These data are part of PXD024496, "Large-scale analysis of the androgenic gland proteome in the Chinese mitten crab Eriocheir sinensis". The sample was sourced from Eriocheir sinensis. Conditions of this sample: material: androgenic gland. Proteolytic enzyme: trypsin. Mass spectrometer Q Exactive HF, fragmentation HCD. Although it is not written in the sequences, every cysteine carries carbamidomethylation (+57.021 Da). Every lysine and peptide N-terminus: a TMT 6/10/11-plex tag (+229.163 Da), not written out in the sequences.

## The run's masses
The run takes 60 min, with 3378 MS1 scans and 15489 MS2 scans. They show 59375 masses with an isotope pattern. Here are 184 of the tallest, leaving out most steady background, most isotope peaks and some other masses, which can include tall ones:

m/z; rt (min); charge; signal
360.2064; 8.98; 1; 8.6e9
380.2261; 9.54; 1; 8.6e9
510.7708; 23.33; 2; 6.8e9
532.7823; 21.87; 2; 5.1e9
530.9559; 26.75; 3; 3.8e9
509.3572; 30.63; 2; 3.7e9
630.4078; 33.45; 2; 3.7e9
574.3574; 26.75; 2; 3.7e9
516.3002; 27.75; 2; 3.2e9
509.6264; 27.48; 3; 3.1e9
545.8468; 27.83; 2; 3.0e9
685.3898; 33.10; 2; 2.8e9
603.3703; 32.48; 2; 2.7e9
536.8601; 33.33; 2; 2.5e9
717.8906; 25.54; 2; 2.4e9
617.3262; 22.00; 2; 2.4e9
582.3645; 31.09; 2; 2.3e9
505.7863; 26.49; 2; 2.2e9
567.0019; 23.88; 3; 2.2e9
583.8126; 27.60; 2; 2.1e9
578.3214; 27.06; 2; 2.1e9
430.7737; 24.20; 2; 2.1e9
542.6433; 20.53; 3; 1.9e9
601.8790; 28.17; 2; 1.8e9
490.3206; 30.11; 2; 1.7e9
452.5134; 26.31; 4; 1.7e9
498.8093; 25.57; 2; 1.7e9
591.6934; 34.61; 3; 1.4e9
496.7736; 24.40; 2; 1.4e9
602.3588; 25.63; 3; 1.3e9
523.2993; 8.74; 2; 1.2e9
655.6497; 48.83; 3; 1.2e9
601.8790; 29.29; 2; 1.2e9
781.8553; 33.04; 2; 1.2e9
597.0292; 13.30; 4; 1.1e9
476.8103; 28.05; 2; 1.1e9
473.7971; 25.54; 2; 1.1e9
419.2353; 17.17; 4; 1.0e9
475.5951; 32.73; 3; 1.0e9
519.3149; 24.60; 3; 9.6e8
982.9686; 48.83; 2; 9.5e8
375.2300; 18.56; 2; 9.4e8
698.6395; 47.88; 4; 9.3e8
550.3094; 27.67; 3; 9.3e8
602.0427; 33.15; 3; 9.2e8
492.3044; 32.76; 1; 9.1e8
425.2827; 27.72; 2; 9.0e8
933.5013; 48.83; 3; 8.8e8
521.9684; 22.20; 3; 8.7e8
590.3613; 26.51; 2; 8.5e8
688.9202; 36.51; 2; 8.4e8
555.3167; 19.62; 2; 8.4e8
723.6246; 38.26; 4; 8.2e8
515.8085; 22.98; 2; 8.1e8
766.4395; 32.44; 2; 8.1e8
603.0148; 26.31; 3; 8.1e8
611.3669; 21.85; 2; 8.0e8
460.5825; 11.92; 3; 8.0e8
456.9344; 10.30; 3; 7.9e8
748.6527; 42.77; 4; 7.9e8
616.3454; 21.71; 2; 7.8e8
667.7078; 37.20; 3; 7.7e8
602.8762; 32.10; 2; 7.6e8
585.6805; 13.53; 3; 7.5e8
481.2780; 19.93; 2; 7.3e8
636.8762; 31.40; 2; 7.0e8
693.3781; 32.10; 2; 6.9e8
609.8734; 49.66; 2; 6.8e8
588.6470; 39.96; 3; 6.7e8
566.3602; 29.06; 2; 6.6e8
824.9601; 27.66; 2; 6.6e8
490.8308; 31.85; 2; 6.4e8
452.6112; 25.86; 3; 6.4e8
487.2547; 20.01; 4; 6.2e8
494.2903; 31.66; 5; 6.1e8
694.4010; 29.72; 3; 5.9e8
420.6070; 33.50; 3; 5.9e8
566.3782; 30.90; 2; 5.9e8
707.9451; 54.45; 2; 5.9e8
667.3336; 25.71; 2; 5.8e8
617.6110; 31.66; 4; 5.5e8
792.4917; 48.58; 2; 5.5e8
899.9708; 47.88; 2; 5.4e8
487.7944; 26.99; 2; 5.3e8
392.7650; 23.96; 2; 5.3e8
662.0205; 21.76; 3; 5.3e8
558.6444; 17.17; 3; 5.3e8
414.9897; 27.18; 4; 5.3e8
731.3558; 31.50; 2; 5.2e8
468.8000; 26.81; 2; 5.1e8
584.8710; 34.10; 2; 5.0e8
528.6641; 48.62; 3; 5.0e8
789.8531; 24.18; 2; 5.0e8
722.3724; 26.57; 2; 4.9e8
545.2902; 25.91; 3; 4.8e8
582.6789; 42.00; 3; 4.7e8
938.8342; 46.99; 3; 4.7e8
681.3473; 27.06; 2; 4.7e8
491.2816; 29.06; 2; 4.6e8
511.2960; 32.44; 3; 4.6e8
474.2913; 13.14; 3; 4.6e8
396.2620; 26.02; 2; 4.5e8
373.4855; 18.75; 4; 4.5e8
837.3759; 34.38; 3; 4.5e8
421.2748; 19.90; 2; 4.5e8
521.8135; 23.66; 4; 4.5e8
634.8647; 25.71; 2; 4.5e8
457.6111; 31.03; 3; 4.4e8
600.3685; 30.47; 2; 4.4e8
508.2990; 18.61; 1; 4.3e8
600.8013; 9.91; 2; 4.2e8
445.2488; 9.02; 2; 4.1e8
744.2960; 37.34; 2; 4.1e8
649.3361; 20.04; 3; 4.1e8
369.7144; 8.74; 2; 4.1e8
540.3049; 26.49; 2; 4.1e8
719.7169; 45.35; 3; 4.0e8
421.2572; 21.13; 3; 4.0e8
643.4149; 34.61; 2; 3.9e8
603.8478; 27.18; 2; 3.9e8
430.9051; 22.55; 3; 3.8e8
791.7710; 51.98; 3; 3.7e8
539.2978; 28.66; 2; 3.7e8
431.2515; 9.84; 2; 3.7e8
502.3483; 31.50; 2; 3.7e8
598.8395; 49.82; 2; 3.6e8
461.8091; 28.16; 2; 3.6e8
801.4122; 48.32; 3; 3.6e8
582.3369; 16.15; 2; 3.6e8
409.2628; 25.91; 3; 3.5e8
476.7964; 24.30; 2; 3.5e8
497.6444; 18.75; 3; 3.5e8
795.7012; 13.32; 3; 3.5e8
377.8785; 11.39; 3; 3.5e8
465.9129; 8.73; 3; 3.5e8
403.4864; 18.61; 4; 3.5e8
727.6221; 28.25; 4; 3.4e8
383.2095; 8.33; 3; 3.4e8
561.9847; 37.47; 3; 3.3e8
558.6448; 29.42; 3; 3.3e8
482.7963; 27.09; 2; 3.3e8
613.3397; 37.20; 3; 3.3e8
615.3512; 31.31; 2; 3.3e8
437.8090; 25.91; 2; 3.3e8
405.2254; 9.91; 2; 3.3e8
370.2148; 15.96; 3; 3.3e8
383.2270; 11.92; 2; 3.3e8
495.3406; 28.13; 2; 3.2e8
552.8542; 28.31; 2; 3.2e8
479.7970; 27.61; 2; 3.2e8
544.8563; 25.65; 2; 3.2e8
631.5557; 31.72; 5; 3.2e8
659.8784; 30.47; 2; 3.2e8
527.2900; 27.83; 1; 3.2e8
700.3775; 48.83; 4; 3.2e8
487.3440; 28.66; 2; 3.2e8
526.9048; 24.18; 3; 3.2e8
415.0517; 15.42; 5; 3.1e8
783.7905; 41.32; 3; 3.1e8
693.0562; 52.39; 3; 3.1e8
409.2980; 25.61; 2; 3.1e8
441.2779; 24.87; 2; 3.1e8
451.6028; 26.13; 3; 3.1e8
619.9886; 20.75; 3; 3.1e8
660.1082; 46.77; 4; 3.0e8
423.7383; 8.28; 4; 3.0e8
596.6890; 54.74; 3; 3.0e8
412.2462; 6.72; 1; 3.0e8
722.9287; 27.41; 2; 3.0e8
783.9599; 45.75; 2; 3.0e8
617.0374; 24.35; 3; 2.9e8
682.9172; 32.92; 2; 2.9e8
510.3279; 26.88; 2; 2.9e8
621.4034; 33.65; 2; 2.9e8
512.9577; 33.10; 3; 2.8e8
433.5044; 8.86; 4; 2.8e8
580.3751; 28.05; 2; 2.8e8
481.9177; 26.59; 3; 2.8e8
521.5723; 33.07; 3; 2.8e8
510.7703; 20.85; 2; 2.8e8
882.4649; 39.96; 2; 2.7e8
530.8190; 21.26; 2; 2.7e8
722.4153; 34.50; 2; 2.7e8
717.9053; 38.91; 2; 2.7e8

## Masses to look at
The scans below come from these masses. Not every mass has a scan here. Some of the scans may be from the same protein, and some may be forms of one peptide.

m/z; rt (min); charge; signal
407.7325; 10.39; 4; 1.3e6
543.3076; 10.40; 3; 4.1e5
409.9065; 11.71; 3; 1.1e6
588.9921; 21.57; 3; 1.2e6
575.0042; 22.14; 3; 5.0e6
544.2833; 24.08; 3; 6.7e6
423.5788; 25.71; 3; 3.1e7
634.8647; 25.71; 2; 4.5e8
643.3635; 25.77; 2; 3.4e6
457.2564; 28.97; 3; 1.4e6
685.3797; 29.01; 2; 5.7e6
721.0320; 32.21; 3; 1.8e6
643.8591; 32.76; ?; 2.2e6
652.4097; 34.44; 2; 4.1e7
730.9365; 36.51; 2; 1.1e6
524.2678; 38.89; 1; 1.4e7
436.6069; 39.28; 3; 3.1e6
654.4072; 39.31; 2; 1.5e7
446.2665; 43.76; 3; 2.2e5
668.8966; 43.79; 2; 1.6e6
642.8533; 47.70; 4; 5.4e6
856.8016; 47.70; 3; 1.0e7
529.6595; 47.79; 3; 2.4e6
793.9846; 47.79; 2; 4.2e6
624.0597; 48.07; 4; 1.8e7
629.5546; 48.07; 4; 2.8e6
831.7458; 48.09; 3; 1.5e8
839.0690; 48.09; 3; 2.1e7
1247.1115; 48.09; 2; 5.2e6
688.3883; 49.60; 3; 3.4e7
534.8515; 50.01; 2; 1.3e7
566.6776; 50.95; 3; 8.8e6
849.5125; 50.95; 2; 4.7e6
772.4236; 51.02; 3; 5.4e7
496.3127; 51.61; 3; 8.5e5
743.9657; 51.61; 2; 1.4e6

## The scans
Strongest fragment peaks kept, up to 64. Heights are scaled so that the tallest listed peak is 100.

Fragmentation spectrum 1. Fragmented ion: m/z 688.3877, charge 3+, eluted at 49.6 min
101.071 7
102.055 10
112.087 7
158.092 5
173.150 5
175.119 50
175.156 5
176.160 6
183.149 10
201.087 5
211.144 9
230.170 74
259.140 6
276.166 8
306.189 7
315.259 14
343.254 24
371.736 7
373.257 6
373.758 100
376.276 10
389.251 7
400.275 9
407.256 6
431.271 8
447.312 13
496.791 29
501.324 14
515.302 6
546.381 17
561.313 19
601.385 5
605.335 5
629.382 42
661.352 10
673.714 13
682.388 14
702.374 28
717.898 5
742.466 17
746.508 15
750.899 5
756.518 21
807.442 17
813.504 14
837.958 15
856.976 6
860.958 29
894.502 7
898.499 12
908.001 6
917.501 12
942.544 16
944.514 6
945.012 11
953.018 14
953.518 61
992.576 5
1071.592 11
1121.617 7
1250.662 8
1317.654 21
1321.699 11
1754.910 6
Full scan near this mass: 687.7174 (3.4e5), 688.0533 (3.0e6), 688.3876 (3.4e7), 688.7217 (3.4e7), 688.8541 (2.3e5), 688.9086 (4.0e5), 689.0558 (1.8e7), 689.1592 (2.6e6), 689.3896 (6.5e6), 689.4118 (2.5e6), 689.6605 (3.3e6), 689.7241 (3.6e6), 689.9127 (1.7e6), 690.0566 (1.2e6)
Ranking:
  LGTQLAEEMDKITR (prob. 99%)
Protein: Integrin beta (A0A0G3BIA0, Eriocheir sinensis)
Peak labels: {"immonium Q": 101.071, "immonium E": 102.055, "immonium R-NH3": 112.087, "y1-NH3": 158.092, "y1": 175.119, "int AE": 201.087, "cleaved tag": 230.170, "y2-NH3": 259.140, "y2": 276.166, "a1": 315.259, "b1": 343.254, "y4 2+": 373.758, "y3": 389.251, "b2": 400.275, "y5 2+": 431.271, "y6 2+": 496.791, "b3": 501.324, "y7 2+": 561.313, "a4": 601.385, "b4": 629.382, "y9 2+": 661.352, "precursor-H2O 3+": 682.388, "y10 2+": 717.898, "b5": 742.466, "y4": 746.508, "b6": 813.504, "b11 2+": 837.958, "y13 2+": 860.958, "b12 2+": 894.502, "b7": 942.544, "y6": 992.576, "b8": 1071.592, "y7": 1121.617, "y8": 1250.662, "b10": 1317.654, "y9": 1321.699}

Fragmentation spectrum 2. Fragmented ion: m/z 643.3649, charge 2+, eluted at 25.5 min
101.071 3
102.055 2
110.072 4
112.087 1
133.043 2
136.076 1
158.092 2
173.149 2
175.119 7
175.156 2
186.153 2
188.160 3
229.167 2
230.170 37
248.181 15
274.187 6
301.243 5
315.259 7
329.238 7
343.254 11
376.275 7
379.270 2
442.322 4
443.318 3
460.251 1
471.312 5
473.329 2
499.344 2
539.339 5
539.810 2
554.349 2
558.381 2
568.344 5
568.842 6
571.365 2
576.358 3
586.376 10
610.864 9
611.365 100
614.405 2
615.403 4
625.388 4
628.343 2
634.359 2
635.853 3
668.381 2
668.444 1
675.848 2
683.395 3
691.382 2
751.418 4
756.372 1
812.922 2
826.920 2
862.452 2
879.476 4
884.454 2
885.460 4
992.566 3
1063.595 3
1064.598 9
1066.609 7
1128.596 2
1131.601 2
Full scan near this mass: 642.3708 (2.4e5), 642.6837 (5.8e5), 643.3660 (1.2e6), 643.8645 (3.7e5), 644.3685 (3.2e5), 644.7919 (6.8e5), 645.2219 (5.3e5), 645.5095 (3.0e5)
Ranking: none found

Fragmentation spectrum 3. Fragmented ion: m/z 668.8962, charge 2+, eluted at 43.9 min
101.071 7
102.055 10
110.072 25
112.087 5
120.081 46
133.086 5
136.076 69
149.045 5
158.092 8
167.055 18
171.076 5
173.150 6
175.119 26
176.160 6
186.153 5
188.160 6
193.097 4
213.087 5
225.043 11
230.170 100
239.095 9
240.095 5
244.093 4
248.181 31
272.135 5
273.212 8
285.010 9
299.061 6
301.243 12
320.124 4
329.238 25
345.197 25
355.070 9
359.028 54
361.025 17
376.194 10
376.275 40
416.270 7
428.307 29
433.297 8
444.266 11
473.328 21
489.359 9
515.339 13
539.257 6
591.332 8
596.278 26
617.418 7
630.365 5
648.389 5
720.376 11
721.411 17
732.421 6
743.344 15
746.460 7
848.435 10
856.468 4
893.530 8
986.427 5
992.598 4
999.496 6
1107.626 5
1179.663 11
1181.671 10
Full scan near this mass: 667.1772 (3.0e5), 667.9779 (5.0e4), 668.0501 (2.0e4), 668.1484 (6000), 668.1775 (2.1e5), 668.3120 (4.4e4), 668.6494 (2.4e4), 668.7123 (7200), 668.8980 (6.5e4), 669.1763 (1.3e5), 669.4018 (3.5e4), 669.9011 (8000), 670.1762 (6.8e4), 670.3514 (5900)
Ranking:
  DVFEQLK (prob. 99%)
Protein: Arginine kinase (Q9NH48, Eriocheir sinensis)
Peak labels: {"immonium Q": 101.071, "immonium E": 102.055, "immonium F": 120.081, "cleaved tag": 230.170, "b1": 345.197, "y1": 376.275, "a2": 416.270, "b2": 444.266, "y2": 489.359, "b3": 591.332, "y3": 617.418, "b4": 720.376, "y4": 746.460, "b5": 848.435, "y5": 893.530, "y6": 992.598}

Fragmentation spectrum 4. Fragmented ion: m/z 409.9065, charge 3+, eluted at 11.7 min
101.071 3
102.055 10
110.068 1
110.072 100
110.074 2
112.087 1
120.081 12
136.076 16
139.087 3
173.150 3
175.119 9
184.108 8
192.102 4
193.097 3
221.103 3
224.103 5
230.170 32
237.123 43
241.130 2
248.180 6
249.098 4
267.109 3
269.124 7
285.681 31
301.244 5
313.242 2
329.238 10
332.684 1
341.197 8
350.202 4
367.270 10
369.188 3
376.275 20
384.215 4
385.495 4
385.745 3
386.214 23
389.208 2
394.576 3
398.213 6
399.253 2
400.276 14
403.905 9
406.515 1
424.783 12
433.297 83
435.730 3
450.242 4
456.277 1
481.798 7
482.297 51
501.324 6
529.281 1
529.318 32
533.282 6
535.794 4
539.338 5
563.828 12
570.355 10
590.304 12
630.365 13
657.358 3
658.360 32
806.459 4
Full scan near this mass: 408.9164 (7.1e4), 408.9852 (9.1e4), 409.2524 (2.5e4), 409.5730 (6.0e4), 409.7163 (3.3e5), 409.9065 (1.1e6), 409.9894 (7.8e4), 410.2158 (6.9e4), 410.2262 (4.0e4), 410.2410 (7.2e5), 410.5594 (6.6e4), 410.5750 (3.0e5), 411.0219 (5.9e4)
Ranking:
  VAEEHGK (prob. 85%)
Protein: Sex-lethal (Sxl2, V9PN68, Eriocheir sinensis)
Peak labels: {"immonium E": 102.055, "immonium H": 110.072, "cleaved tag": 230.170, "int EH-H2O": 249.098, "int EH": 267.109, "y3 2+": 285.681, "a1": 301.244, "b1": 329.238, "y4-H2O 2+": 341.197, "y4 2+": 350.202, "y1": 376.275, "b5-H2O 2+": 389.208, "b5 2+": 398.213, "b2": 400.276, "precursor-H2O 3+": 403.905, "y2": 433.297, "y6 2+": 450.242, "a3": 501.324, "b3": 529.318, "y3": 570.355, "a4": 630.365, "b4": 658.360}

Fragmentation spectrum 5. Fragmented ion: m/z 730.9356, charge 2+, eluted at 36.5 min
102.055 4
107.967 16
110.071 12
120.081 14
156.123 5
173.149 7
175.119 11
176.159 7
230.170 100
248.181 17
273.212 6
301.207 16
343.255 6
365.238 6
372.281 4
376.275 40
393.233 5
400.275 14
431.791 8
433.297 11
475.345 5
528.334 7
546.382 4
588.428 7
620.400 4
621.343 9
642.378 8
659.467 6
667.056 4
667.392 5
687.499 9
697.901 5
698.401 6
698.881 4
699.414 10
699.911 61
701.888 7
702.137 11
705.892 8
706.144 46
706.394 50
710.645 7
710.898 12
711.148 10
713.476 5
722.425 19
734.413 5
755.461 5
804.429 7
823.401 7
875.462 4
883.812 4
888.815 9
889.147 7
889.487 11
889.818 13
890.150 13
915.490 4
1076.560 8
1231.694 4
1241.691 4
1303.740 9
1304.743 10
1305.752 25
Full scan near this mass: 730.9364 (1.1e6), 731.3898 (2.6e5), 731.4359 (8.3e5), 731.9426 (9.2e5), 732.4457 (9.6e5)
Ranking:
  AVQNLCLGK (prob. 99%)
Protein: Sarcoplasmic calcium-binding protein variant b (SCPb, A0A0B5JGW7, Eriocheir sinensis)
Peak labels: {"cleaved tag": 230.170, "a1": 273.212, "b1": 301.207, "a2": 372.281, "y1": 376.275, "b2": 400.275, "y2": 433.297, "b3": 528.334, "y3": 546.382, "b4": 642.378, "precursor-NH3 2+": 722.425, "b5": 755.461, "b6": 915.490}

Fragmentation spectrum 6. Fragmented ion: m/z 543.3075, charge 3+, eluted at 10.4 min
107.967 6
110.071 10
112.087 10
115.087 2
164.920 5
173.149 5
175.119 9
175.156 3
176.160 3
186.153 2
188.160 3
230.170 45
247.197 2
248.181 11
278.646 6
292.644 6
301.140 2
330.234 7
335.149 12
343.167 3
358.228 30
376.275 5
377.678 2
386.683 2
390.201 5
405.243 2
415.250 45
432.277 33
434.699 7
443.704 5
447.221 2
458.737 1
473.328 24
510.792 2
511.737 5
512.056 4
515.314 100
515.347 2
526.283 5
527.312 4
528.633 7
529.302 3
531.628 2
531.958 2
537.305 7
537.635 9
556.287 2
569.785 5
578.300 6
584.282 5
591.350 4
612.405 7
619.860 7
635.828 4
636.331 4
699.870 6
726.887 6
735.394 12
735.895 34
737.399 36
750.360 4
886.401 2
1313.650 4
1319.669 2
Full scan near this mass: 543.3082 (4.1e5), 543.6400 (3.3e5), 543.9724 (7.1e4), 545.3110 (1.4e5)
Ranking:
  CGHTSNIRPK (prob. 99%)
Protein: Ubiquitin-ribosomal protein eL40 fusion protein (E3UKG7, Eriocheir sinensis)
Peak labels: {"immonium H": 110.071, "immonium R-NH3": 112.087, "cleaved tag": 230.170, "b3 2+": 292.644, "b4 2+": 343.167, "y1": 376.275, "b5-H2O 2+": 377.678, "b5 2+": 386.683, "b1": 390.201, "b6-H2O 2+": 434.699, "b6 2+": 443.704, "b2": 447.221, "y2": 473.328, "precursor-H2O 3+": 537.305, "precursor-NH3 3+": 537.635, "a3": 556.287, "b8-NH3 2+": 569.785, "b8 2+": 578.300, "b3": 584.282, "y8 2+": 591.350, "y3-NH3": 612.405, "y9 2+": 619.860, "b6": 886.401}

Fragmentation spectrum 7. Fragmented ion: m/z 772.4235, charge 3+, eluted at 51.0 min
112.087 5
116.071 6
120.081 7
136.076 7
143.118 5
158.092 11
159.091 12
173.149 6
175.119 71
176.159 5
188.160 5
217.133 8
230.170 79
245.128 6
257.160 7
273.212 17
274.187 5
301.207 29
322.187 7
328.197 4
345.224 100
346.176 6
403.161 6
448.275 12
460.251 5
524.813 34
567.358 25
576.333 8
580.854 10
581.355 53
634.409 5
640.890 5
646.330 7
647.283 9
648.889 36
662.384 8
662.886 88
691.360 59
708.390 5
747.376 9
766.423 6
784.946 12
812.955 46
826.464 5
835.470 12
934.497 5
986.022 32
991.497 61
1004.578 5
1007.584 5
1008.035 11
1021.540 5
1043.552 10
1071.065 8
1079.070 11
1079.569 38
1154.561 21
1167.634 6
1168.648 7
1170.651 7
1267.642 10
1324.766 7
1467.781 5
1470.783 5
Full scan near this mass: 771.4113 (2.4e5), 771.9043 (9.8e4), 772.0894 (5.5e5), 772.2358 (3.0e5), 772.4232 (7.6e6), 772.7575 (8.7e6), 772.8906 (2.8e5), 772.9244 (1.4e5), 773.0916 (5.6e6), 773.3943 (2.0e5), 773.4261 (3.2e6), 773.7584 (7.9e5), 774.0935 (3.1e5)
Ranking:
  AFQDKLYPFTWDAVR (prob. 99%)
Protein: Maltose/maltodextrin-binding periplasmic protein (malE, P0AEX9, Escherichia coli)
Peak labels: {"immonium R-NH3": 112.087, "immonium F": 120.081, "immonium Y": 136.076, "y1-NH3": 158.092, "immonium W": 159.091, "y1": 175.119, "int PF-CO": 217.133, "cleaved tag": 230.170, "int PF": 245.128, "y2-NH3": 257.160, "a1": 273.212, "y2": 274.187, "b1": 301.207, "y3-NH3": 328.197, "y3": 345.224, "int PFT": 346.176, "int TWD": 403.161, "b2": 448.275, "y4": 460.251, "b5 2+": 524.813, "b3": 576.333, "b6 2+": 581.355, "int KLY": 634.409, "y5": 646.330, "int PFTWD": 647.283, "b7 2+": 662.886, "b4": 691.360, "y6": 747.376, "precursor-H2O 3+": 766.423, "b9 2+": 784.946, "y11 2+": 812.955, "b10-H2O 2+": 826.464, "b10 2+": 835.470, "y13 2+": 934.497, "b12 2+": 986.022, "y8": 991.497, "y14 2+": 1008.035, "b13 2+": 1021.540, "y9": 1154.561, "y10": 1267.642, "b7": 1324.766}

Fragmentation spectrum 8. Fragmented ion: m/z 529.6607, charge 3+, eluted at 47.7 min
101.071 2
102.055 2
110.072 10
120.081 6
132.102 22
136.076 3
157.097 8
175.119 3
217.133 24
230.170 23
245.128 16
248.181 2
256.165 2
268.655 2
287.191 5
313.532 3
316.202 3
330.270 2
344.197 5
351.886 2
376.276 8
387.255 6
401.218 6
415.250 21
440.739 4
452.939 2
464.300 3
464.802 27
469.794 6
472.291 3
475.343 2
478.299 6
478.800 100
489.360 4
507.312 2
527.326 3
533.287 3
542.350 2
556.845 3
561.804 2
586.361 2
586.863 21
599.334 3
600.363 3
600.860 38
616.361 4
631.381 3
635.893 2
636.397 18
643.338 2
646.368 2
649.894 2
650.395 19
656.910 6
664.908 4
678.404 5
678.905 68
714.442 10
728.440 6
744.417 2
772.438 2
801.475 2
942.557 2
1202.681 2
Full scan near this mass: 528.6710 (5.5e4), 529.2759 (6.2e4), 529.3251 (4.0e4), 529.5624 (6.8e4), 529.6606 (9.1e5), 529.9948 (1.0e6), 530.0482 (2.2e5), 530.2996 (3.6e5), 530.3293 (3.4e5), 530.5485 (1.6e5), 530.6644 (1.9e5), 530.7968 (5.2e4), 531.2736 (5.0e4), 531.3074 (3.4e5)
Ranking:
  GQPSKPFVGVL (prob. 99%)
Protein: Maltose/maltodextrin-binding periplasmic protein (malE, P0AEX9, Escherichia coli)
Peak labels: {"immonium Q": 101.071, "immonium F": 120.081, "y1": 132.102, "int VG": 157.097, "int PF-CO": 217.133, "cleaved tag": 230.170, "int PF": 245.128, "int VGV": 256.165, "b1": 287.191, "int PFV": 344.197, "int PFVG": 401.218, "b2": 415.250, "b5-H2O 2+": 469.794, "b5 2+": 478.800, "b6 2+": 527.326, "int PSK": 542.350, "y9 2+": 586.863, "b4": 599.334, "b7 2+": 600.860, "y6": 631.381, "b8 2+": 650.395, "b9 2+": 678.905, "b10 2+": 728.440}

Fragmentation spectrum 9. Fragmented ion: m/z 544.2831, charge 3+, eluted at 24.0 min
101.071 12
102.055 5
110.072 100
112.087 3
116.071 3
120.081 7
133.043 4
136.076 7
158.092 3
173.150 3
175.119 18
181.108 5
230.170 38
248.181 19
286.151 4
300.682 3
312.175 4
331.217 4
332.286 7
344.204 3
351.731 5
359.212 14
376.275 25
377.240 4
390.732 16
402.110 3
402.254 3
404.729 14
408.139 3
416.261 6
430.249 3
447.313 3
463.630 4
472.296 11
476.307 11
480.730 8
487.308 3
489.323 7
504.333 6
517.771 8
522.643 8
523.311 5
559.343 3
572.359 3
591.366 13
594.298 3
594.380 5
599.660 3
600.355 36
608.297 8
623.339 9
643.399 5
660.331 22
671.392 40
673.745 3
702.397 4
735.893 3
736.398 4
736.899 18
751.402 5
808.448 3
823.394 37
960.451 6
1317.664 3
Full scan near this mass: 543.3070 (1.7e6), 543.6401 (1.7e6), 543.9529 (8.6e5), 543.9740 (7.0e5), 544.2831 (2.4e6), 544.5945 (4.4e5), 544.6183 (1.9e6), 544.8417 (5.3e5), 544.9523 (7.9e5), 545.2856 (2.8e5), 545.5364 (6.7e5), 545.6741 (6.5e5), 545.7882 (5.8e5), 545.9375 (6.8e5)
Ranking:
  FVM(ox)QCQ(deam)SQK (prob. 70%)
  FVM(ox)QCQSQK selected as M+1 (prob. 10%)
Deamidation and a 13C precursor both add about 1 Da.
Protein: Programmed cell death protein 4 (A0AAU7EAX6, Eriocheir sinensis), if the peptide is right
Peak labels, assuming the first: {"immonium Q": 101.071, "immonium F": 120.081, "immonium C(cam)": 133.043, "cleaved tag": 230.170, "y1": 376.275, "b1": 377.240, "b2": 476.307, "y2-NH3": 487.308, "y2": 504.333, "b3-CH4SO": 559.343, "y3": 591.366, "b3": 623.339, "y4-H2O": 702.397, "b4": 751.402}

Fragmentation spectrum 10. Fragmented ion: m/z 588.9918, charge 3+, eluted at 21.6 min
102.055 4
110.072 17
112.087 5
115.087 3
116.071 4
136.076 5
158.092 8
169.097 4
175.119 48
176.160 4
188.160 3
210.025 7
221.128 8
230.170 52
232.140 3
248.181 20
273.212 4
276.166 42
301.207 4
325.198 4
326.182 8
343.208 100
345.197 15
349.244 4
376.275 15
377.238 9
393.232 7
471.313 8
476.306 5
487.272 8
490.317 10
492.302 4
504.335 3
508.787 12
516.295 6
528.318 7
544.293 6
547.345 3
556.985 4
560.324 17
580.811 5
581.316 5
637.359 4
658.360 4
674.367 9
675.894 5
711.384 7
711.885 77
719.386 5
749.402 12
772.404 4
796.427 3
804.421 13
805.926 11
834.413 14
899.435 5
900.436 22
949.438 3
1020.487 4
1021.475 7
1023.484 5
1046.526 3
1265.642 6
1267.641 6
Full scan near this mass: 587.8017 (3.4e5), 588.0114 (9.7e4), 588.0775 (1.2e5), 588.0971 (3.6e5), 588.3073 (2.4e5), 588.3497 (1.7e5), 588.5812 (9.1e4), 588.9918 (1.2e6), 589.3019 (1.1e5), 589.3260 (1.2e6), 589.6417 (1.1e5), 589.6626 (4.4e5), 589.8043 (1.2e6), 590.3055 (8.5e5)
Ranking:
  FVASDSKNDPAR (prob. 99%)
Protein: Elongation factor 1-alpha (A0A2D1N515, Eriocheir sinensis)
Peak labels: {"immonium R-NH3": 112.087, "y1-NH3": 158.092, "y1": 175.119, "cleaved tag": 230.170, "y3-H2O": 325.198, "y3-NH3": 326.182, "y3": 343.208, "a1": 349.244, "b1": 377.238, "b2": 476.306, "y7 2+": 508.787, "b3": 547.345, "int DSK": 560.324, "int DSKN": 674.367, "b9 2+": 711.885, "b5": 749.402}

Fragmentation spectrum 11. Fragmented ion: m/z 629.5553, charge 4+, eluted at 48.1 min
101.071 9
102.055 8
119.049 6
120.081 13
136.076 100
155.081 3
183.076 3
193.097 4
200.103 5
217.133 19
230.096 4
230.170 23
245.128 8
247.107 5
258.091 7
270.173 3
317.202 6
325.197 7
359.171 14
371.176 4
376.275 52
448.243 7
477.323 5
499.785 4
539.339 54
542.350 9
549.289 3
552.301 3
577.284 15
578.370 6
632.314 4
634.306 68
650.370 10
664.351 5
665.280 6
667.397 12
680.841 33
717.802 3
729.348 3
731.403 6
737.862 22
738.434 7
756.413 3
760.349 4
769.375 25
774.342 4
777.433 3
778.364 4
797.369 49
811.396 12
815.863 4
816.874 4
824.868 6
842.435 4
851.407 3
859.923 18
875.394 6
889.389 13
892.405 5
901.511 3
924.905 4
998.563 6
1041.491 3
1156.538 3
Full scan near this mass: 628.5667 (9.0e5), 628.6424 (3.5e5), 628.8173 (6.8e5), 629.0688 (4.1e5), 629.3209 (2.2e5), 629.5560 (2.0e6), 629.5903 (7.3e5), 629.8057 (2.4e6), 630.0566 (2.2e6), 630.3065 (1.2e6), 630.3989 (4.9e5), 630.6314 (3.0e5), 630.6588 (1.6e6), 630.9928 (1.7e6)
Ranking:
  SMEGYPFNPCLTEAQYK and a sodium ion in place of a proton (+21.982 Da), position not fixed by the fragments (prob. 90%)
Protein: Arginine kinase (Q9NH48, Eriocheir sinensis)
Peak labels: {"immonium Q": 101.071, "immonium E": 102.055, "immonium F": 120.081, "immonium Y": 136.076, "int AQ": 200.103, "int PF-CO": 217.133, "int PC-CO": 230.096, "cleaved tag": 230.170, "int PF": 245.128, "int PC": 258.091, "y2 2+": 270.173, "b1": 317.202, "int PFN": 359.171, "int PCL": 371.176, "y1": 376.275, "b2": 448.243, "y2": 539.339, "a3": 549.289, "y7 2+": 552.301, "b3": 577.284, "y8 2+": 632.314, "b4": 634.306, "y3-NH3": 650.370, "y3": 667.397, "y9 2+": 680.841, "y10-NH3 2+": 729.348, "y10 2+": 737.862, "y4": 738.434, "a5": 769.375, "b5": 797.369, "y11 2+": 811.396, "y12-NH3 2+": 851.407, "y12 2+": 859.923, "b7": 1041.491}

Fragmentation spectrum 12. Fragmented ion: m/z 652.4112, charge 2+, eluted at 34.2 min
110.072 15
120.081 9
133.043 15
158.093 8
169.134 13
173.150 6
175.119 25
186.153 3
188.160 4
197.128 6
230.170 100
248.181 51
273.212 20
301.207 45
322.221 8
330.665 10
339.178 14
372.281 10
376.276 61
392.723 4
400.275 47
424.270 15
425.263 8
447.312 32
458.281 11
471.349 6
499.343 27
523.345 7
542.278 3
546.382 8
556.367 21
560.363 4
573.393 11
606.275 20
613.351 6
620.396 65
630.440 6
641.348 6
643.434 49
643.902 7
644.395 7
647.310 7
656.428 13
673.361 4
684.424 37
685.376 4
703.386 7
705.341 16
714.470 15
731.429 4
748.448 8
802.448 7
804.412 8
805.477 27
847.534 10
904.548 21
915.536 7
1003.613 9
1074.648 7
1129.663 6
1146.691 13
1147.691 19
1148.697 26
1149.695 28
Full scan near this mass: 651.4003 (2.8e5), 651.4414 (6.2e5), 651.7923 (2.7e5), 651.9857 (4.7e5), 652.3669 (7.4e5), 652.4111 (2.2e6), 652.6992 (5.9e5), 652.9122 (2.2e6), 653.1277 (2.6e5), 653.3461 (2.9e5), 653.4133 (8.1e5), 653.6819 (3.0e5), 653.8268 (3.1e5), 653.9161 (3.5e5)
Ranking:
  AVVGQPFK (prob. 99%)
Protein: protein-glutamine gamma-glutamyltransferase (J9PCH1, Eriocheir sinensis)
Peak labels: {"immonium F": 120.081, "cleaved tag": 230.170, "a1": 273.212, "b1": 301.207, "a2": 372.281, "y1": 376.276, "b2": 400.275, "a3": 471.349, "b3": 499.343, "y2": 523.345, "b4": 556.367, "y3": 620.396, "precursor-NH3 2+": 643.902, "a5": 656.428, "b5": 684.424, "y4-NH3": 731.429, "y5": 805.477, "y6": 904.548, "y7": 1003.613}

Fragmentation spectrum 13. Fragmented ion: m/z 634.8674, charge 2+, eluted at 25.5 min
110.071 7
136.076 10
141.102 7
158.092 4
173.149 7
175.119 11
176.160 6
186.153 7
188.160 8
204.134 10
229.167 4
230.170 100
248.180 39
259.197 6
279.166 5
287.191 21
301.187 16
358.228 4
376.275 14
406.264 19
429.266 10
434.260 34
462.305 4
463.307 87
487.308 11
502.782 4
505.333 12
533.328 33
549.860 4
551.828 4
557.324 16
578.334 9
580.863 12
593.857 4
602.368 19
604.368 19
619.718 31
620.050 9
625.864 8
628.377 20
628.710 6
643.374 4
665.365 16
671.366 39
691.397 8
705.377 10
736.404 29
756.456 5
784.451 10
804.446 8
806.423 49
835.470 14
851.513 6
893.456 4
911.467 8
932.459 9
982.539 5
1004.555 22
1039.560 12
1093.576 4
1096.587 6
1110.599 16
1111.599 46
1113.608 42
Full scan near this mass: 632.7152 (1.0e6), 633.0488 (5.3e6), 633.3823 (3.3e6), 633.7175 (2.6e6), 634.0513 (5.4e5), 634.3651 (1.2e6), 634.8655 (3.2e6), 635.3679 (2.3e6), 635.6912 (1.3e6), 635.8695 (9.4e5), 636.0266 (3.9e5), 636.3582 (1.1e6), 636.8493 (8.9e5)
Ranking:
  GFVASDSK (prob. 99%)
Protein: Elongation factor 1-alpha (A0A2D1N515, Eriocheir sinensis)
Peak labels: {"cleaved tag": 230.170, "a1": 259.197, "b1": 287.191, "y1": 376.275, "a2": 406.264, "b2": 434.260, "y2": 463.307, "a3": 505.333, "b3": 533.328, "y3": 578.334, "b4": 604.368, "precursor-H2O 2+": 625.864, "y4": 665.365, "b5": 691.397, "y5": 736.404, "b6": 806.423, "y6": 835.470, "b7": 893.456, "y7": 982.539}

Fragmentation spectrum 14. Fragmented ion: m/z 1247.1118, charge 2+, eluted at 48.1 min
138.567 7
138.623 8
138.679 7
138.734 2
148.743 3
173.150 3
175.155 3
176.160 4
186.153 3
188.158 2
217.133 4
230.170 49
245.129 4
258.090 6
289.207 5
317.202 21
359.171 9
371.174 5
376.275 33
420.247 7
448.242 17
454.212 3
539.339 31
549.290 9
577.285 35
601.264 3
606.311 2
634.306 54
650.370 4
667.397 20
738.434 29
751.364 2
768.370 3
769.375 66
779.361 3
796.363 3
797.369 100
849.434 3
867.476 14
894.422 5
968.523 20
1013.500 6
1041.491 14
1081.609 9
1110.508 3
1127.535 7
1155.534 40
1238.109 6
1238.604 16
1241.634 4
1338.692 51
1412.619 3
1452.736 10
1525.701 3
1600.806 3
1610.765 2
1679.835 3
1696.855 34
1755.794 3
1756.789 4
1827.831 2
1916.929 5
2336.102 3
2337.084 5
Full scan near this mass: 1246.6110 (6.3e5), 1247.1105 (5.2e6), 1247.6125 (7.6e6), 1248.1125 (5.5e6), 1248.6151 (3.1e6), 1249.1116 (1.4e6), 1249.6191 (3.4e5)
Relative to scan 11, this peptide measures about 21.98 Da lighter. Shared peaks include scan 11's b3, b4, b5, b7, y1, y2, y3 and y4.
Ranking:
  SMEGYPFNPCLTEAQYK (prob. 99%)
Protein: Arginine kinase (Q9NH48, Eriocheir sinensis)
Peak labels: {"int PF-CO": 217.133, "cleaved tag": 230.170, "int PF": 245.129, "int PC": 258.090, "a1": 289.207, "b1": 317.202, "int PFN": 359.171, "int PCL": 371.174, "y1": 376.275, "a2": 420.247, "b2": 448.242, "y2": 539.339, "a3": 549.290, "b3": 577.285, "int PCLTE": 601.264, "a4": 606.311, "b4": 634.306, "y3-NH3": 650.370, "y3": 667.397, "y4": 738.434, "a5": 769.375, "b5-H2O": 779.361, "b5": 797.369, "y5": 867.476, "b6": 894.422, "y6": 968.523, "a7": 1013.500, "b7": 1041.491, "y7": 1081.609, "a8": 1127.535, "b8": 1155.534, "precursor-H2O 2+": 1238.109, "precursor-NH3 2+": 1238.604, "y8": 1241.634, "y9": 1338.692, "b10": 1412.619, "y10": 1452.736, "b11": 1525.701, "y12-NH3": 1679.835, "y12": 1696.855, "b13": 1755.794, "b13 isotope": 1756.789, "y14": 1916.929}

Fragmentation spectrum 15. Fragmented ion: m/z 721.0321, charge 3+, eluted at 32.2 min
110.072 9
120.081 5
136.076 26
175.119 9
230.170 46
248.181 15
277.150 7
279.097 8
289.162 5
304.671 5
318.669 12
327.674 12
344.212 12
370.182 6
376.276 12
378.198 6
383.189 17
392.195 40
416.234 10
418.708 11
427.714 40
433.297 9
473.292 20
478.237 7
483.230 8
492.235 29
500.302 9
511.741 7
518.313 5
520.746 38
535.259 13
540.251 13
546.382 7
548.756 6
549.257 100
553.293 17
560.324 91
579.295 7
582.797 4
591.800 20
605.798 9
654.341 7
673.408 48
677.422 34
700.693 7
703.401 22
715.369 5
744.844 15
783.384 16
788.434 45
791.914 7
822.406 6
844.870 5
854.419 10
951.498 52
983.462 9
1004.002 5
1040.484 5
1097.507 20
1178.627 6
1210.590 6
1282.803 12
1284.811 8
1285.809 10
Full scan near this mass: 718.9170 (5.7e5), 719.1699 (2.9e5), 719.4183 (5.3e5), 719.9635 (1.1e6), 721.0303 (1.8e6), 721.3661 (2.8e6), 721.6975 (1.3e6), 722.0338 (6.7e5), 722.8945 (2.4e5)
Ranking:
  GEHTEAEGGIYDISN(-nh3)K (prob. 75%)
Protein: Arginine kinase (Q9NH48, Eriocheir sinensis), if the peptide is right
Peak labels: {"immonium H": 110.072, "immonium Y": 136.076, "cleaved tag": 230.170, "b3 2+": 277.150, "int YD": 279.097, "b4-H2O 2+": 318.669, "b4 2+": 327.674, "y1": 376.276, "b5-H2O 2+": 383.189, "b5 2+": 392.195, "b2": 416.234, "b6-H2O 2+": 418.708, "b6 2+": 427.714, "y2": 473.292, "b7-H2O 2+": 483.230, "b7 2+": 492.235, "b8-H2O 2+": 511.741, "b8 2+": 520.746, "b9-H2O 2+": 540.251, "b9 2+": 549.257, "b3": 553.293, "y3": 560.324, "b10 2+": 605.798, "b4": 654.341, "y4": 673.408, "b12 2+": 744.844, "b5": 783.384, "y5": 788.434, "b6": 854.419, "y6": 951.498, "b7": 983.462, "b8": 1040.484, "b9": 1097.507, "y9": 1178.627, "b10": 1210.590}

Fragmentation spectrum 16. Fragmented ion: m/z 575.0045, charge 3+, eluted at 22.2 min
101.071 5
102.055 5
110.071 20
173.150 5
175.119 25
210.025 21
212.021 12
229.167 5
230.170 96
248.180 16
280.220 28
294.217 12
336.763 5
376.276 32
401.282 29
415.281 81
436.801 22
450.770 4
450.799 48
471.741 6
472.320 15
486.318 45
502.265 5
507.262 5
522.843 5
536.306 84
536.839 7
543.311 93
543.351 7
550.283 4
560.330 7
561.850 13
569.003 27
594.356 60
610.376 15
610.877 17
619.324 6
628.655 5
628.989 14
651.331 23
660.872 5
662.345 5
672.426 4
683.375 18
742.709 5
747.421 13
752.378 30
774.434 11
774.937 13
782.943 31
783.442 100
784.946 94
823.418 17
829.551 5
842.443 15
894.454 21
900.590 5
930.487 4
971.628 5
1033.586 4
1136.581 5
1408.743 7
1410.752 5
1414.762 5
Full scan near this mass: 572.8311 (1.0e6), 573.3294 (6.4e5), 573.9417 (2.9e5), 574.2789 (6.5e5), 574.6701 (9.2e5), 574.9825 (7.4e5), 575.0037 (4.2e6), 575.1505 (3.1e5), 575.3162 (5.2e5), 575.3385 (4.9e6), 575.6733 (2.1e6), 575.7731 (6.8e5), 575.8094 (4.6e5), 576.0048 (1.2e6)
Ranking:
  KLEAATDCK (prob. 99%)
Protein: Arginine kinase (Q9NH48, Eriocheir sinensis)
Peak labels: {"immonium E": 102.055, "cleaved tag": 230.170, "b1 2+": 294.217, "y1": 376.276, "b3 2+": 415.281, "b4 2+": 450.799, "b5 2+": 486.318, "y2": 536.306, "b6 2+": 536.839, "precursor-H2O 3+": 569.003, "b7 2+": 594.356, "y3": 651.331, "y4": 752.378, "y5": 823.418, "b3": 829.551, "y6": 894.454, "b4": 900.590, "b5": 971.628, "y8": 1136.581}

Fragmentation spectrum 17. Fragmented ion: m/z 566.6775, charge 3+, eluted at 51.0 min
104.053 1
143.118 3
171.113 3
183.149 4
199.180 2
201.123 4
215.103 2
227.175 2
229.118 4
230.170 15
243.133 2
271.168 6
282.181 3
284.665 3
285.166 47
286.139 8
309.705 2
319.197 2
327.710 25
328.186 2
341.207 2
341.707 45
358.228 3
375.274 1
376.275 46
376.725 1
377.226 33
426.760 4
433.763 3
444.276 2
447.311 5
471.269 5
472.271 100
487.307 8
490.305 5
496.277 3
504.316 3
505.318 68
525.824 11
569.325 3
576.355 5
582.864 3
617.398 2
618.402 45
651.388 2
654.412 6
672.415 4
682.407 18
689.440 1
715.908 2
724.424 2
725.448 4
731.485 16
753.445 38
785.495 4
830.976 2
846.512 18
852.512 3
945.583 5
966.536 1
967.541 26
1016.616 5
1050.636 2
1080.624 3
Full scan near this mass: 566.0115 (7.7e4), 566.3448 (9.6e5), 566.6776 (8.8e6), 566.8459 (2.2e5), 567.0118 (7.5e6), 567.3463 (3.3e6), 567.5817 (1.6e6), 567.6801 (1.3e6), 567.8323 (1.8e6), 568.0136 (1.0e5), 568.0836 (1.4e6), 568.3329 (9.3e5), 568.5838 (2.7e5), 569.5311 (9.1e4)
Ranking:
  GANPLAVDLLEK (prob. 99%)
Protein: mitogen-activated protein kinase (MAPK14, A0A0A7D769, Eriocheir sinensis)
Peak labels: {"int AV-CO": 143.118, "int AV": 171.113, "int LL-CO": 199.180, "int DL-CO": 201.123, "int VD": 215.103, "int LL": 227.175, "int DL": 229.118, "cleaved tag": 230.170, "int LE": 243.133, "int PLA": 282.181, "int AVD": 286.139, "y3 2+": 309.705, "int VDL": 328.186, "b2": 358.228, "y1": 376.275, "a3": 444.276, "b3": 472.271, "y2-H2O": 487.307, "int PLAVD": 496.277, "y2": 505.318, "b4": 569.325, "y3": 618.402, "a5": 654.412, "b5": 682.407, "a6": 725.448, "y4": 731.485, "b6": 753.445, "y5": 846.512, "b7": 852.512, "y6": 945.583, "b8": 967.541, "y7": 1016.616, "b9": 1080.624}

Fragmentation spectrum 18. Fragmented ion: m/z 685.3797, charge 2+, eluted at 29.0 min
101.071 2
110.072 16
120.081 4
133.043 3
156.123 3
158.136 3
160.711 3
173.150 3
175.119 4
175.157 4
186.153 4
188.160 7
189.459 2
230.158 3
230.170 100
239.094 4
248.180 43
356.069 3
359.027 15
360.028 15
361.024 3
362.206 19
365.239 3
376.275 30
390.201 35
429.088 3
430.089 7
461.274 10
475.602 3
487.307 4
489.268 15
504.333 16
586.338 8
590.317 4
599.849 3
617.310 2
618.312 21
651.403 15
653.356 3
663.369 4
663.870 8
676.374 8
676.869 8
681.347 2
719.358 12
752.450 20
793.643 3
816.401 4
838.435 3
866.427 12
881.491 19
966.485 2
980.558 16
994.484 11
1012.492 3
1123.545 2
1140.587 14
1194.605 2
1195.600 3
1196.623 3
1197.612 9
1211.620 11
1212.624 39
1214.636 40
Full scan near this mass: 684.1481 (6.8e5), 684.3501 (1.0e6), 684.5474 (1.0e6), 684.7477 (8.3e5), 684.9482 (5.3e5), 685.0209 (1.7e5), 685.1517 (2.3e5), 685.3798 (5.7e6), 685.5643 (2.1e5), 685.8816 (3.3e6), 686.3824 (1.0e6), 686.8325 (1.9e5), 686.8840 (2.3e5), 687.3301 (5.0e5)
Ranking:
  CVETFQK (prob. 99%)
Protein: Elongation factor 1-alpha (A0A2D1N515, Eriocheir sinensis)
Peak labels: {"immonium Q": 101.071, "immonium F": 120.081, "immonium C(cam)": 133.043, "cleaved tag": 230.170, "a1": 362.206, "y1": 376.275, "b1": 390.201, "a2": 461.274, "y2-NH3": 487.307, "b2": 489.268, "y2": 504.333, "a3": 590.317, "b3": 618.312, "y3": 651.403, "precursor-H2O 2+": 676.374, "precursor-NH3 2+": 676.869, "b4": 719.358, "y4": 752.450, "a5": 838.435, "b5": 866.427, "y5": 881.491, "a6": 966.485, "y6": 980.558, "b6": 994.484}

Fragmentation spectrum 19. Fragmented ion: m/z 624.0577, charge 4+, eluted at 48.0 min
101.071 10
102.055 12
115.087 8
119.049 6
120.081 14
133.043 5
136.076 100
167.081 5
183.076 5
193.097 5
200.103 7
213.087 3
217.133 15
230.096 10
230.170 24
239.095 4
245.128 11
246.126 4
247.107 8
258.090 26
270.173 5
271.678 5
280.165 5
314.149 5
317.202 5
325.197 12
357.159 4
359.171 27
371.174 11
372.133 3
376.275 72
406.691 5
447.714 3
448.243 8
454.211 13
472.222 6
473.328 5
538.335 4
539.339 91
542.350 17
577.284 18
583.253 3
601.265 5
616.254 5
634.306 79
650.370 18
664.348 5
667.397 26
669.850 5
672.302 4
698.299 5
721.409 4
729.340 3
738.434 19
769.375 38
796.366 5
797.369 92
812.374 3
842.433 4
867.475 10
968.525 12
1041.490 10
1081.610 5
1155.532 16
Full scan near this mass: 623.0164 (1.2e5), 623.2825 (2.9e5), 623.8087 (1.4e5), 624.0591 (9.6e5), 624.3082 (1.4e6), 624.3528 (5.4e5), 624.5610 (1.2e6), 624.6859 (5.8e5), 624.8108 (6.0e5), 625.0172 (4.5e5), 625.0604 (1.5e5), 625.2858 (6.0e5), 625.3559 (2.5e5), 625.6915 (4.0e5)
Same neutral mass as scan 14, at another charge and at about the same time. The peaks in common include scan 14's b8, y1, y2, y3, y4, y5, y6 and y7.
Ranking:
  SMEGYPFNPCLTEAQYK (prob. 99%)
Protein: Arginine kinase (Q9NH48, Eriocheir sinensis)
Peak labels: {"immonium Q": 101.071, "immonium E": 102.055, "immonium F": 120.081, "immonium C(cam)": 133.043, "immonium Y": 136.076, "int AQ": 200.103, "int PF-CO": 217.133, "int PC-CO": 230.096, "cleaved tag": 230.170, "int PF": 245.128, "int PC": 258.090, "y2 2+": 270.173, "b1": 317.202, "int PFN": 359.171, "int PCL": 371.174, "int NPC": 372.133, "y1": 376.275, "b2": 448.243, "int PCLT": 472.222, "y2": 539.339, "b3": 577.284, "int PCLTE": 601.265, "int PFNPC": 616.254, "b4": 634.306, "y3-NH3": 650.370, "y3": 667.397, "y9 2+": 669.850, "int PCLTEA": 672.302, "y4-NH3": 721.409, "int PFNPCL": 729.340, "y4": 738.434, "a5": 769.375, "b5": 797.369, "y5": 867.475, "y6": 968.525, "b7": 1041.490, "y7": 1081.610, "b8": 1155.532}

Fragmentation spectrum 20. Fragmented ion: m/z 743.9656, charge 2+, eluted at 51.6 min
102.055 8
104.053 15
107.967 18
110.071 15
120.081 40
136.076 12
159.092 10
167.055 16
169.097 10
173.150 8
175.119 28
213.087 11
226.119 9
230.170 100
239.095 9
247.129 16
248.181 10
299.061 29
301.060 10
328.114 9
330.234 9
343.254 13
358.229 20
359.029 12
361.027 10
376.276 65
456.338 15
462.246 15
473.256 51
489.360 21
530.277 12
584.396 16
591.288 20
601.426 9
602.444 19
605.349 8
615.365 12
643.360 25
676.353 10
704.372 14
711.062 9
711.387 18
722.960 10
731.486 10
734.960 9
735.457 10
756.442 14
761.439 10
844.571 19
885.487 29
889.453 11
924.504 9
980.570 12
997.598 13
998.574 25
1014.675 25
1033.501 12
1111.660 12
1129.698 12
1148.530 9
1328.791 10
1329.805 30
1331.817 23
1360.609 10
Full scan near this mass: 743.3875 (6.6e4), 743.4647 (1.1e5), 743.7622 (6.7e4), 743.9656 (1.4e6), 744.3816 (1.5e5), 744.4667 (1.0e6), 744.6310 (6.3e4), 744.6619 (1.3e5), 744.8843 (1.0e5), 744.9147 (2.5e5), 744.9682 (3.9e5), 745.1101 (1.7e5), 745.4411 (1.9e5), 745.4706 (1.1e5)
Ranking:
  QDGILELIK (prob. 99%)
Protein: Arginine kinase (Q9NH48, Eriocheir sinensis)
Peak labels: {"immonium E": 102.055, "cleaved tag": 230.170, "a1": 330.234, "b1": 358.229, "y1": 376.276, "b2": 473.256, "y2": 489.360, "b3": 530.277, "y3": 602.444, "a4": 615.365, "b4": 643.360, "y4": 731.486, "precursor-H2O 2+": 734.960, "precursor-NH3 2+": 735.457, "b5": 756.442, "y5": 844.571, "b6": 885.487, "b7": 998.574, "y7": 1014.675, "b8": 1111.660, "y8": 1129.698}

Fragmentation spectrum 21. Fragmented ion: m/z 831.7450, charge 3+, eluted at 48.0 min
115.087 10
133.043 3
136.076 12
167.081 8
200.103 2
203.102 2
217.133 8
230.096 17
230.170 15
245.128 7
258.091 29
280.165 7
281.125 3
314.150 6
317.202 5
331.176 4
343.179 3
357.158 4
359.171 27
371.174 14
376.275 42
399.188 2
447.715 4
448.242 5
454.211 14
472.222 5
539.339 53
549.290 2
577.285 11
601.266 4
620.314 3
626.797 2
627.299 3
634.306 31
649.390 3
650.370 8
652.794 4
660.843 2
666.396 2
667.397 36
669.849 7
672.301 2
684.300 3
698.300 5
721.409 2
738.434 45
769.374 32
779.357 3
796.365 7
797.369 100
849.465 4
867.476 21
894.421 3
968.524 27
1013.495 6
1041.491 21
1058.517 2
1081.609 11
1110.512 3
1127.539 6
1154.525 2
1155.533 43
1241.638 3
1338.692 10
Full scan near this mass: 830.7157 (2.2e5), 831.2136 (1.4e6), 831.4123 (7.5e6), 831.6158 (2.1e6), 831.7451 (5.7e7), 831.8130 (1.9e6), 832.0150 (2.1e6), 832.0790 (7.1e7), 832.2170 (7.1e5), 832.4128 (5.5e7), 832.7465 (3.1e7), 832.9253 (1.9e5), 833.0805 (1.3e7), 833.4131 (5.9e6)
The same neutral mass as scan 14, in a different charge state and at about the same time. Recurring here: scan 14's y2, y3, y4, y5, y6, y7, y8 and y9.
Ranking:
  SMEGYPFNPCLTEAQYK (prob. 99%)
Protein: Arginine kinase (Q9NH48, Eriocheir sinensis)
Peak labels: {"immonium C(cam)": 133.043, "immonium Y": 136.076, "int AQ": 200.103, "int PF-CO": 217.133, "int PC-CO": 230.096, "cleaved tag": 230.170, "int PF": 245.128, "int PC": 258.091, "b1": 317.202, "int PFN": 359.171, "int PCL": 371.174, "y1": 376.275, "b2": 448.242, "int PCLT": 472.222, "y2": 539.339, "a3": 549.290, "b3": 577.285, "int PCLTE": 601.266, "b4": 634.306, "y3-H2O": 649.390, "y3-NH3": 650.370, "y9-H2O 2+": 660.843, "y3": 667.397, "y9 2+": 669.849, "int PCLTEA": 672.301, "y4-NH3": 721.409, "y4": 738.434, "a5": 769.374, "b5-H2O": 779.357, "b5": 797.369, "y5-H2O": 849.465, "y5": 867.476, "b6": 894.421, "y6": 968.524, "a7": 1013.495, "b7": 1041.491, "y7": 1081.609, "a8": 1127.539, "b8": 1155.533, "y8": 1241.638, "y9": 1338.692}

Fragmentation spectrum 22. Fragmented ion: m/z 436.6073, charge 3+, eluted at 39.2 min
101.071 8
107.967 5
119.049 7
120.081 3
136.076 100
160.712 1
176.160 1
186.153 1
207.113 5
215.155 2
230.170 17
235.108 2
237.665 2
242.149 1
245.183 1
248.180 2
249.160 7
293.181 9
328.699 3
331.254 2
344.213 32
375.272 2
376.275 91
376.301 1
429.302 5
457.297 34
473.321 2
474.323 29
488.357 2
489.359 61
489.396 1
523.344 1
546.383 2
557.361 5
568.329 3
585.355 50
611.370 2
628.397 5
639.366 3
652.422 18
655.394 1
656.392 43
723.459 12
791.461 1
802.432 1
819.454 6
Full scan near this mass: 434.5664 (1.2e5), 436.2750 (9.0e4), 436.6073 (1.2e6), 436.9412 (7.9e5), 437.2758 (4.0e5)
Ranking:
  NLQAYIK (prob. 99%)
Protein: glutathione transferase (GST, A0A4D7AIX1, Eriocheir sinensis)
Peak labels: {"immonium Q": 101.071, "immonium Y": 136.076, "int AY-CO": 207.113, "cleaved tag": 230.170, "int AY": 235.108, "int LQ": 242.149, "y2 2+": 245.183, "b1": 344.213, "y1": 376.275, "a2": 429.302, "b2": 457.297, "y2": 489.359, "a3": 557.361, "b3-NH3": 568.329, "b3": 585.355, "a4": 628.397, "b4-NH3": 639.366, "y3": 652.422, "b4": 656.392, "y4": 723.459, "a5": 791.461, "b5-NH3": 802.432, "b5": 819.454}

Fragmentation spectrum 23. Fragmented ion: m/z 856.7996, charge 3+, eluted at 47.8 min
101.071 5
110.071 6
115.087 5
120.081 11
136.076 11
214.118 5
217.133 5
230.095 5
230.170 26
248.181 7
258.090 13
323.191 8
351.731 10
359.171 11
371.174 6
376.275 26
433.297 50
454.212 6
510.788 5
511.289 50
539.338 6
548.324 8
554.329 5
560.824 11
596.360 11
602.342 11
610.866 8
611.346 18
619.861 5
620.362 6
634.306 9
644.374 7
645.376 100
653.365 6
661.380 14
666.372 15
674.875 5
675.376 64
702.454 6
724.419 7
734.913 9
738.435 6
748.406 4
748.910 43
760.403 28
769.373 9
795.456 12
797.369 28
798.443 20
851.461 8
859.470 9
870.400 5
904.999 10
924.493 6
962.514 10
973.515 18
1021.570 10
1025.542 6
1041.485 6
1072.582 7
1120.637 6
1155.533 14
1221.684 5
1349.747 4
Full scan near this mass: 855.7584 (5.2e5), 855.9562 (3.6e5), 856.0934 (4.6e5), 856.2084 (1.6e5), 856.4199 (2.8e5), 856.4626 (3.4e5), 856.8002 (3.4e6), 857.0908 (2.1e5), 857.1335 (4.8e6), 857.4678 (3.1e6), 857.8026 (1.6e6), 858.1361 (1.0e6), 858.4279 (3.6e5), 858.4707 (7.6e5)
Ranking:
  KDFGDVTQFVNVDPDGK (prob. 99%)
Protein: Arginine kinase (Q9NH48, Eriocheir sinensis)
Peak labels: {"immonium Q": 101.071, "immonium F": 120.081, "int VN": 214.118, "cleaved tag": 230.170, "y4 2+": 323.191, "b2 2+": 351.731, "y1": 376.275, "y2": 433.297, "b5 2+": 511.289, "y3": 548.324, "b6 2+": 560.824, "b7-H2O 2+": 602.342, "b7 2+": 611.346, "y4": 645.376, "b8-H2O 2+": 666.372, "b8 2+": 675.376, "b2": 702.454, "b9 2+": 748.910, "y5": 760.403, "b10 2+": 798.443, "y6": 859.470, "b12 2+": 904.999, "b13 2+": 962.514, "y7": 973.515, "b5": 1021.570, "y8": 1072.582, "b6": 1120.637, "b7": 1221.684, "b8": 1349.747}

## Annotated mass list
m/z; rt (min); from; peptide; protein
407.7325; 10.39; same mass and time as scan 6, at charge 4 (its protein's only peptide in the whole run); CGHTSNIRPK; Ubiquitin-ribosomal protein eL40 fusion protein (E3UKG7) (rests on one peptide)
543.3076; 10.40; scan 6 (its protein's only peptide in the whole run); CGHTSNIRPK; Ubiquitin-ribosomal protein eL40 fusion protein (E3UKG7) (rests on one peptide)
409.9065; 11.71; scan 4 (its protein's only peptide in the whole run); VAEEHGK; Sxl2 (rests on one peptide)
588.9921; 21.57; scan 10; FVASDSKNDPAR; Elongation factor 1-alpha (A0A2D1N515)
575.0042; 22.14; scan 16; KLEAATDCK; Arginine kinase (Q9NH48)
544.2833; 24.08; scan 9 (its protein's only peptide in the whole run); FVM(ox)QCQ(deam)SQK (uncertain); Programmed cell death protein 4 (A0AAU7EAX6), if the peptide is right (rests on one peptide)
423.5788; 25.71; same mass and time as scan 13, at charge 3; GFVASDSK; Elongation factor 1-alpha (A0A2D1N515)
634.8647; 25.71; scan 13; GFVASDSK; Elongation factor 1-alpha (A0A2D1N515)
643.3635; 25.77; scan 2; unassigned; -
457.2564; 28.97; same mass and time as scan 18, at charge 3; CVETFQK; Elongation factor 1-alpha (A0A2D1N515)
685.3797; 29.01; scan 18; CVETFQK; Elongation factor 1-alpha (A0A2D1N515)
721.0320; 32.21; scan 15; GEHTEAEGGIYDISN(-nh3)K (uncertain); Arginine kinase (Q9NH48), if the peptide is right
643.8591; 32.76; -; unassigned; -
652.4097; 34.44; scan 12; AVVGQPFK; protein-glutamine gamma-glutamyltransferase (J9PCH1)
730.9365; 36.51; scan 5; AVQNLCLGK; SCPb
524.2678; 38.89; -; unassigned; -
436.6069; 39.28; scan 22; NLQAYIK; GST
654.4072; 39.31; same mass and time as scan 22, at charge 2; NLQAYIK; GST
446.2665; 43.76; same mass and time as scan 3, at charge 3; DVFEQLK; Arginine kinase (Q9NH48)
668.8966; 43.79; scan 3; DVFEQLK; Arginine kinase (Q9NH48)
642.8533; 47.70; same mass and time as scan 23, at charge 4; KDFGDVTQFVNVDPDGK; Arginine kinase (Q9NH48)
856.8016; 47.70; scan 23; KDFGDVTQFVNVDPDGK; Arginine kinase (Q9NH48)
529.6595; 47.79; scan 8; GQPSKPFVGVL; malE
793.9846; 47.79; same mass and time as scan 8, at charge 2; GQPSKPFVGVL; malE
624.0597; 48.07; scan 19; SMEGYPFNPCLTEAQYK; Arginine kinase (Q9NH48)
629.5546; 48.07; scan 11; SMEGYPFNPCLTEAQYK + a sodium ion in place of a proton (+21.982 Da) (site open); Arginine kinase (Q9NH48)
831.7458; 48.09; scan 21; SMEGYPFNPCLTEAQYK; Arginine kinase (Q9NH48)
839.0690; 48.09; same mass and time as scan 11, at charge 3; SMEGYPFNPCLTEAQYK, carrying a sodium ion in place of a proton (+21.982 Da) at an undetermined site; Arginine kinase (Q9NH48)
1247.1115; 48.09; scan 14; SMEGYPFNPCLTEAQYK; Arginine kinase (Q9NH48)
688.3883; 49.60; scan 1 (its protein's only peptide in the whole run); LGTQLAEEMDKITR; Integrin beta (A0A0G3BIA0) (rests on one peptide)
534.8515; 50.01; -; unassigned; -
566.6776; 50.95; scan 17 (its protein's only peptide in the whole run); GANPLAVDLLEK; MAPK14 (rests on one peptide)
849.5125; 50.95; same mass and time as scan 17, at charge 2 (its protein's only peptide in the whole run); GANPLAVDLLEK; MAPK14 (rests on one peptide)
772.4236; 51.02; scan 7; AFQDKLYPFTWDAVR; malE
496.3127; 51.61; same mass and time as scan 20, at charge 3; QDGILELIK; Arginine kinase (Q9NH48)
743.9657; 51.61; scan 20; QDGILELIK; Arginine kinase (Q9NH48)

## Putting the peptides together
- Scans 3, 11, 14, 16, 19, 20, 21 and 23: 5 peptides of Arginine kinase (Q9NH48, Eriocheir sinensis). These scans cover residues 16-24, 34-40, 102-118, 130-146 and 343-351 of its 357 residues. Scan 15 may belong here too.
- Scans 7 and 8: 2 peptides of Maltose/maltodextrin-binding periplasmic protein (malE, P0AEX9, Escherichia coli). These scans cover residues 110-124 and 278-288 of its 396 residues.
- Scans 10, 13 and 18: 3 peptides of Elongation factor 1-alpha (A0A2D1N515, Eriocheir sinensis). These scans cover residues 323-335 and 411-417 of its 461 residues.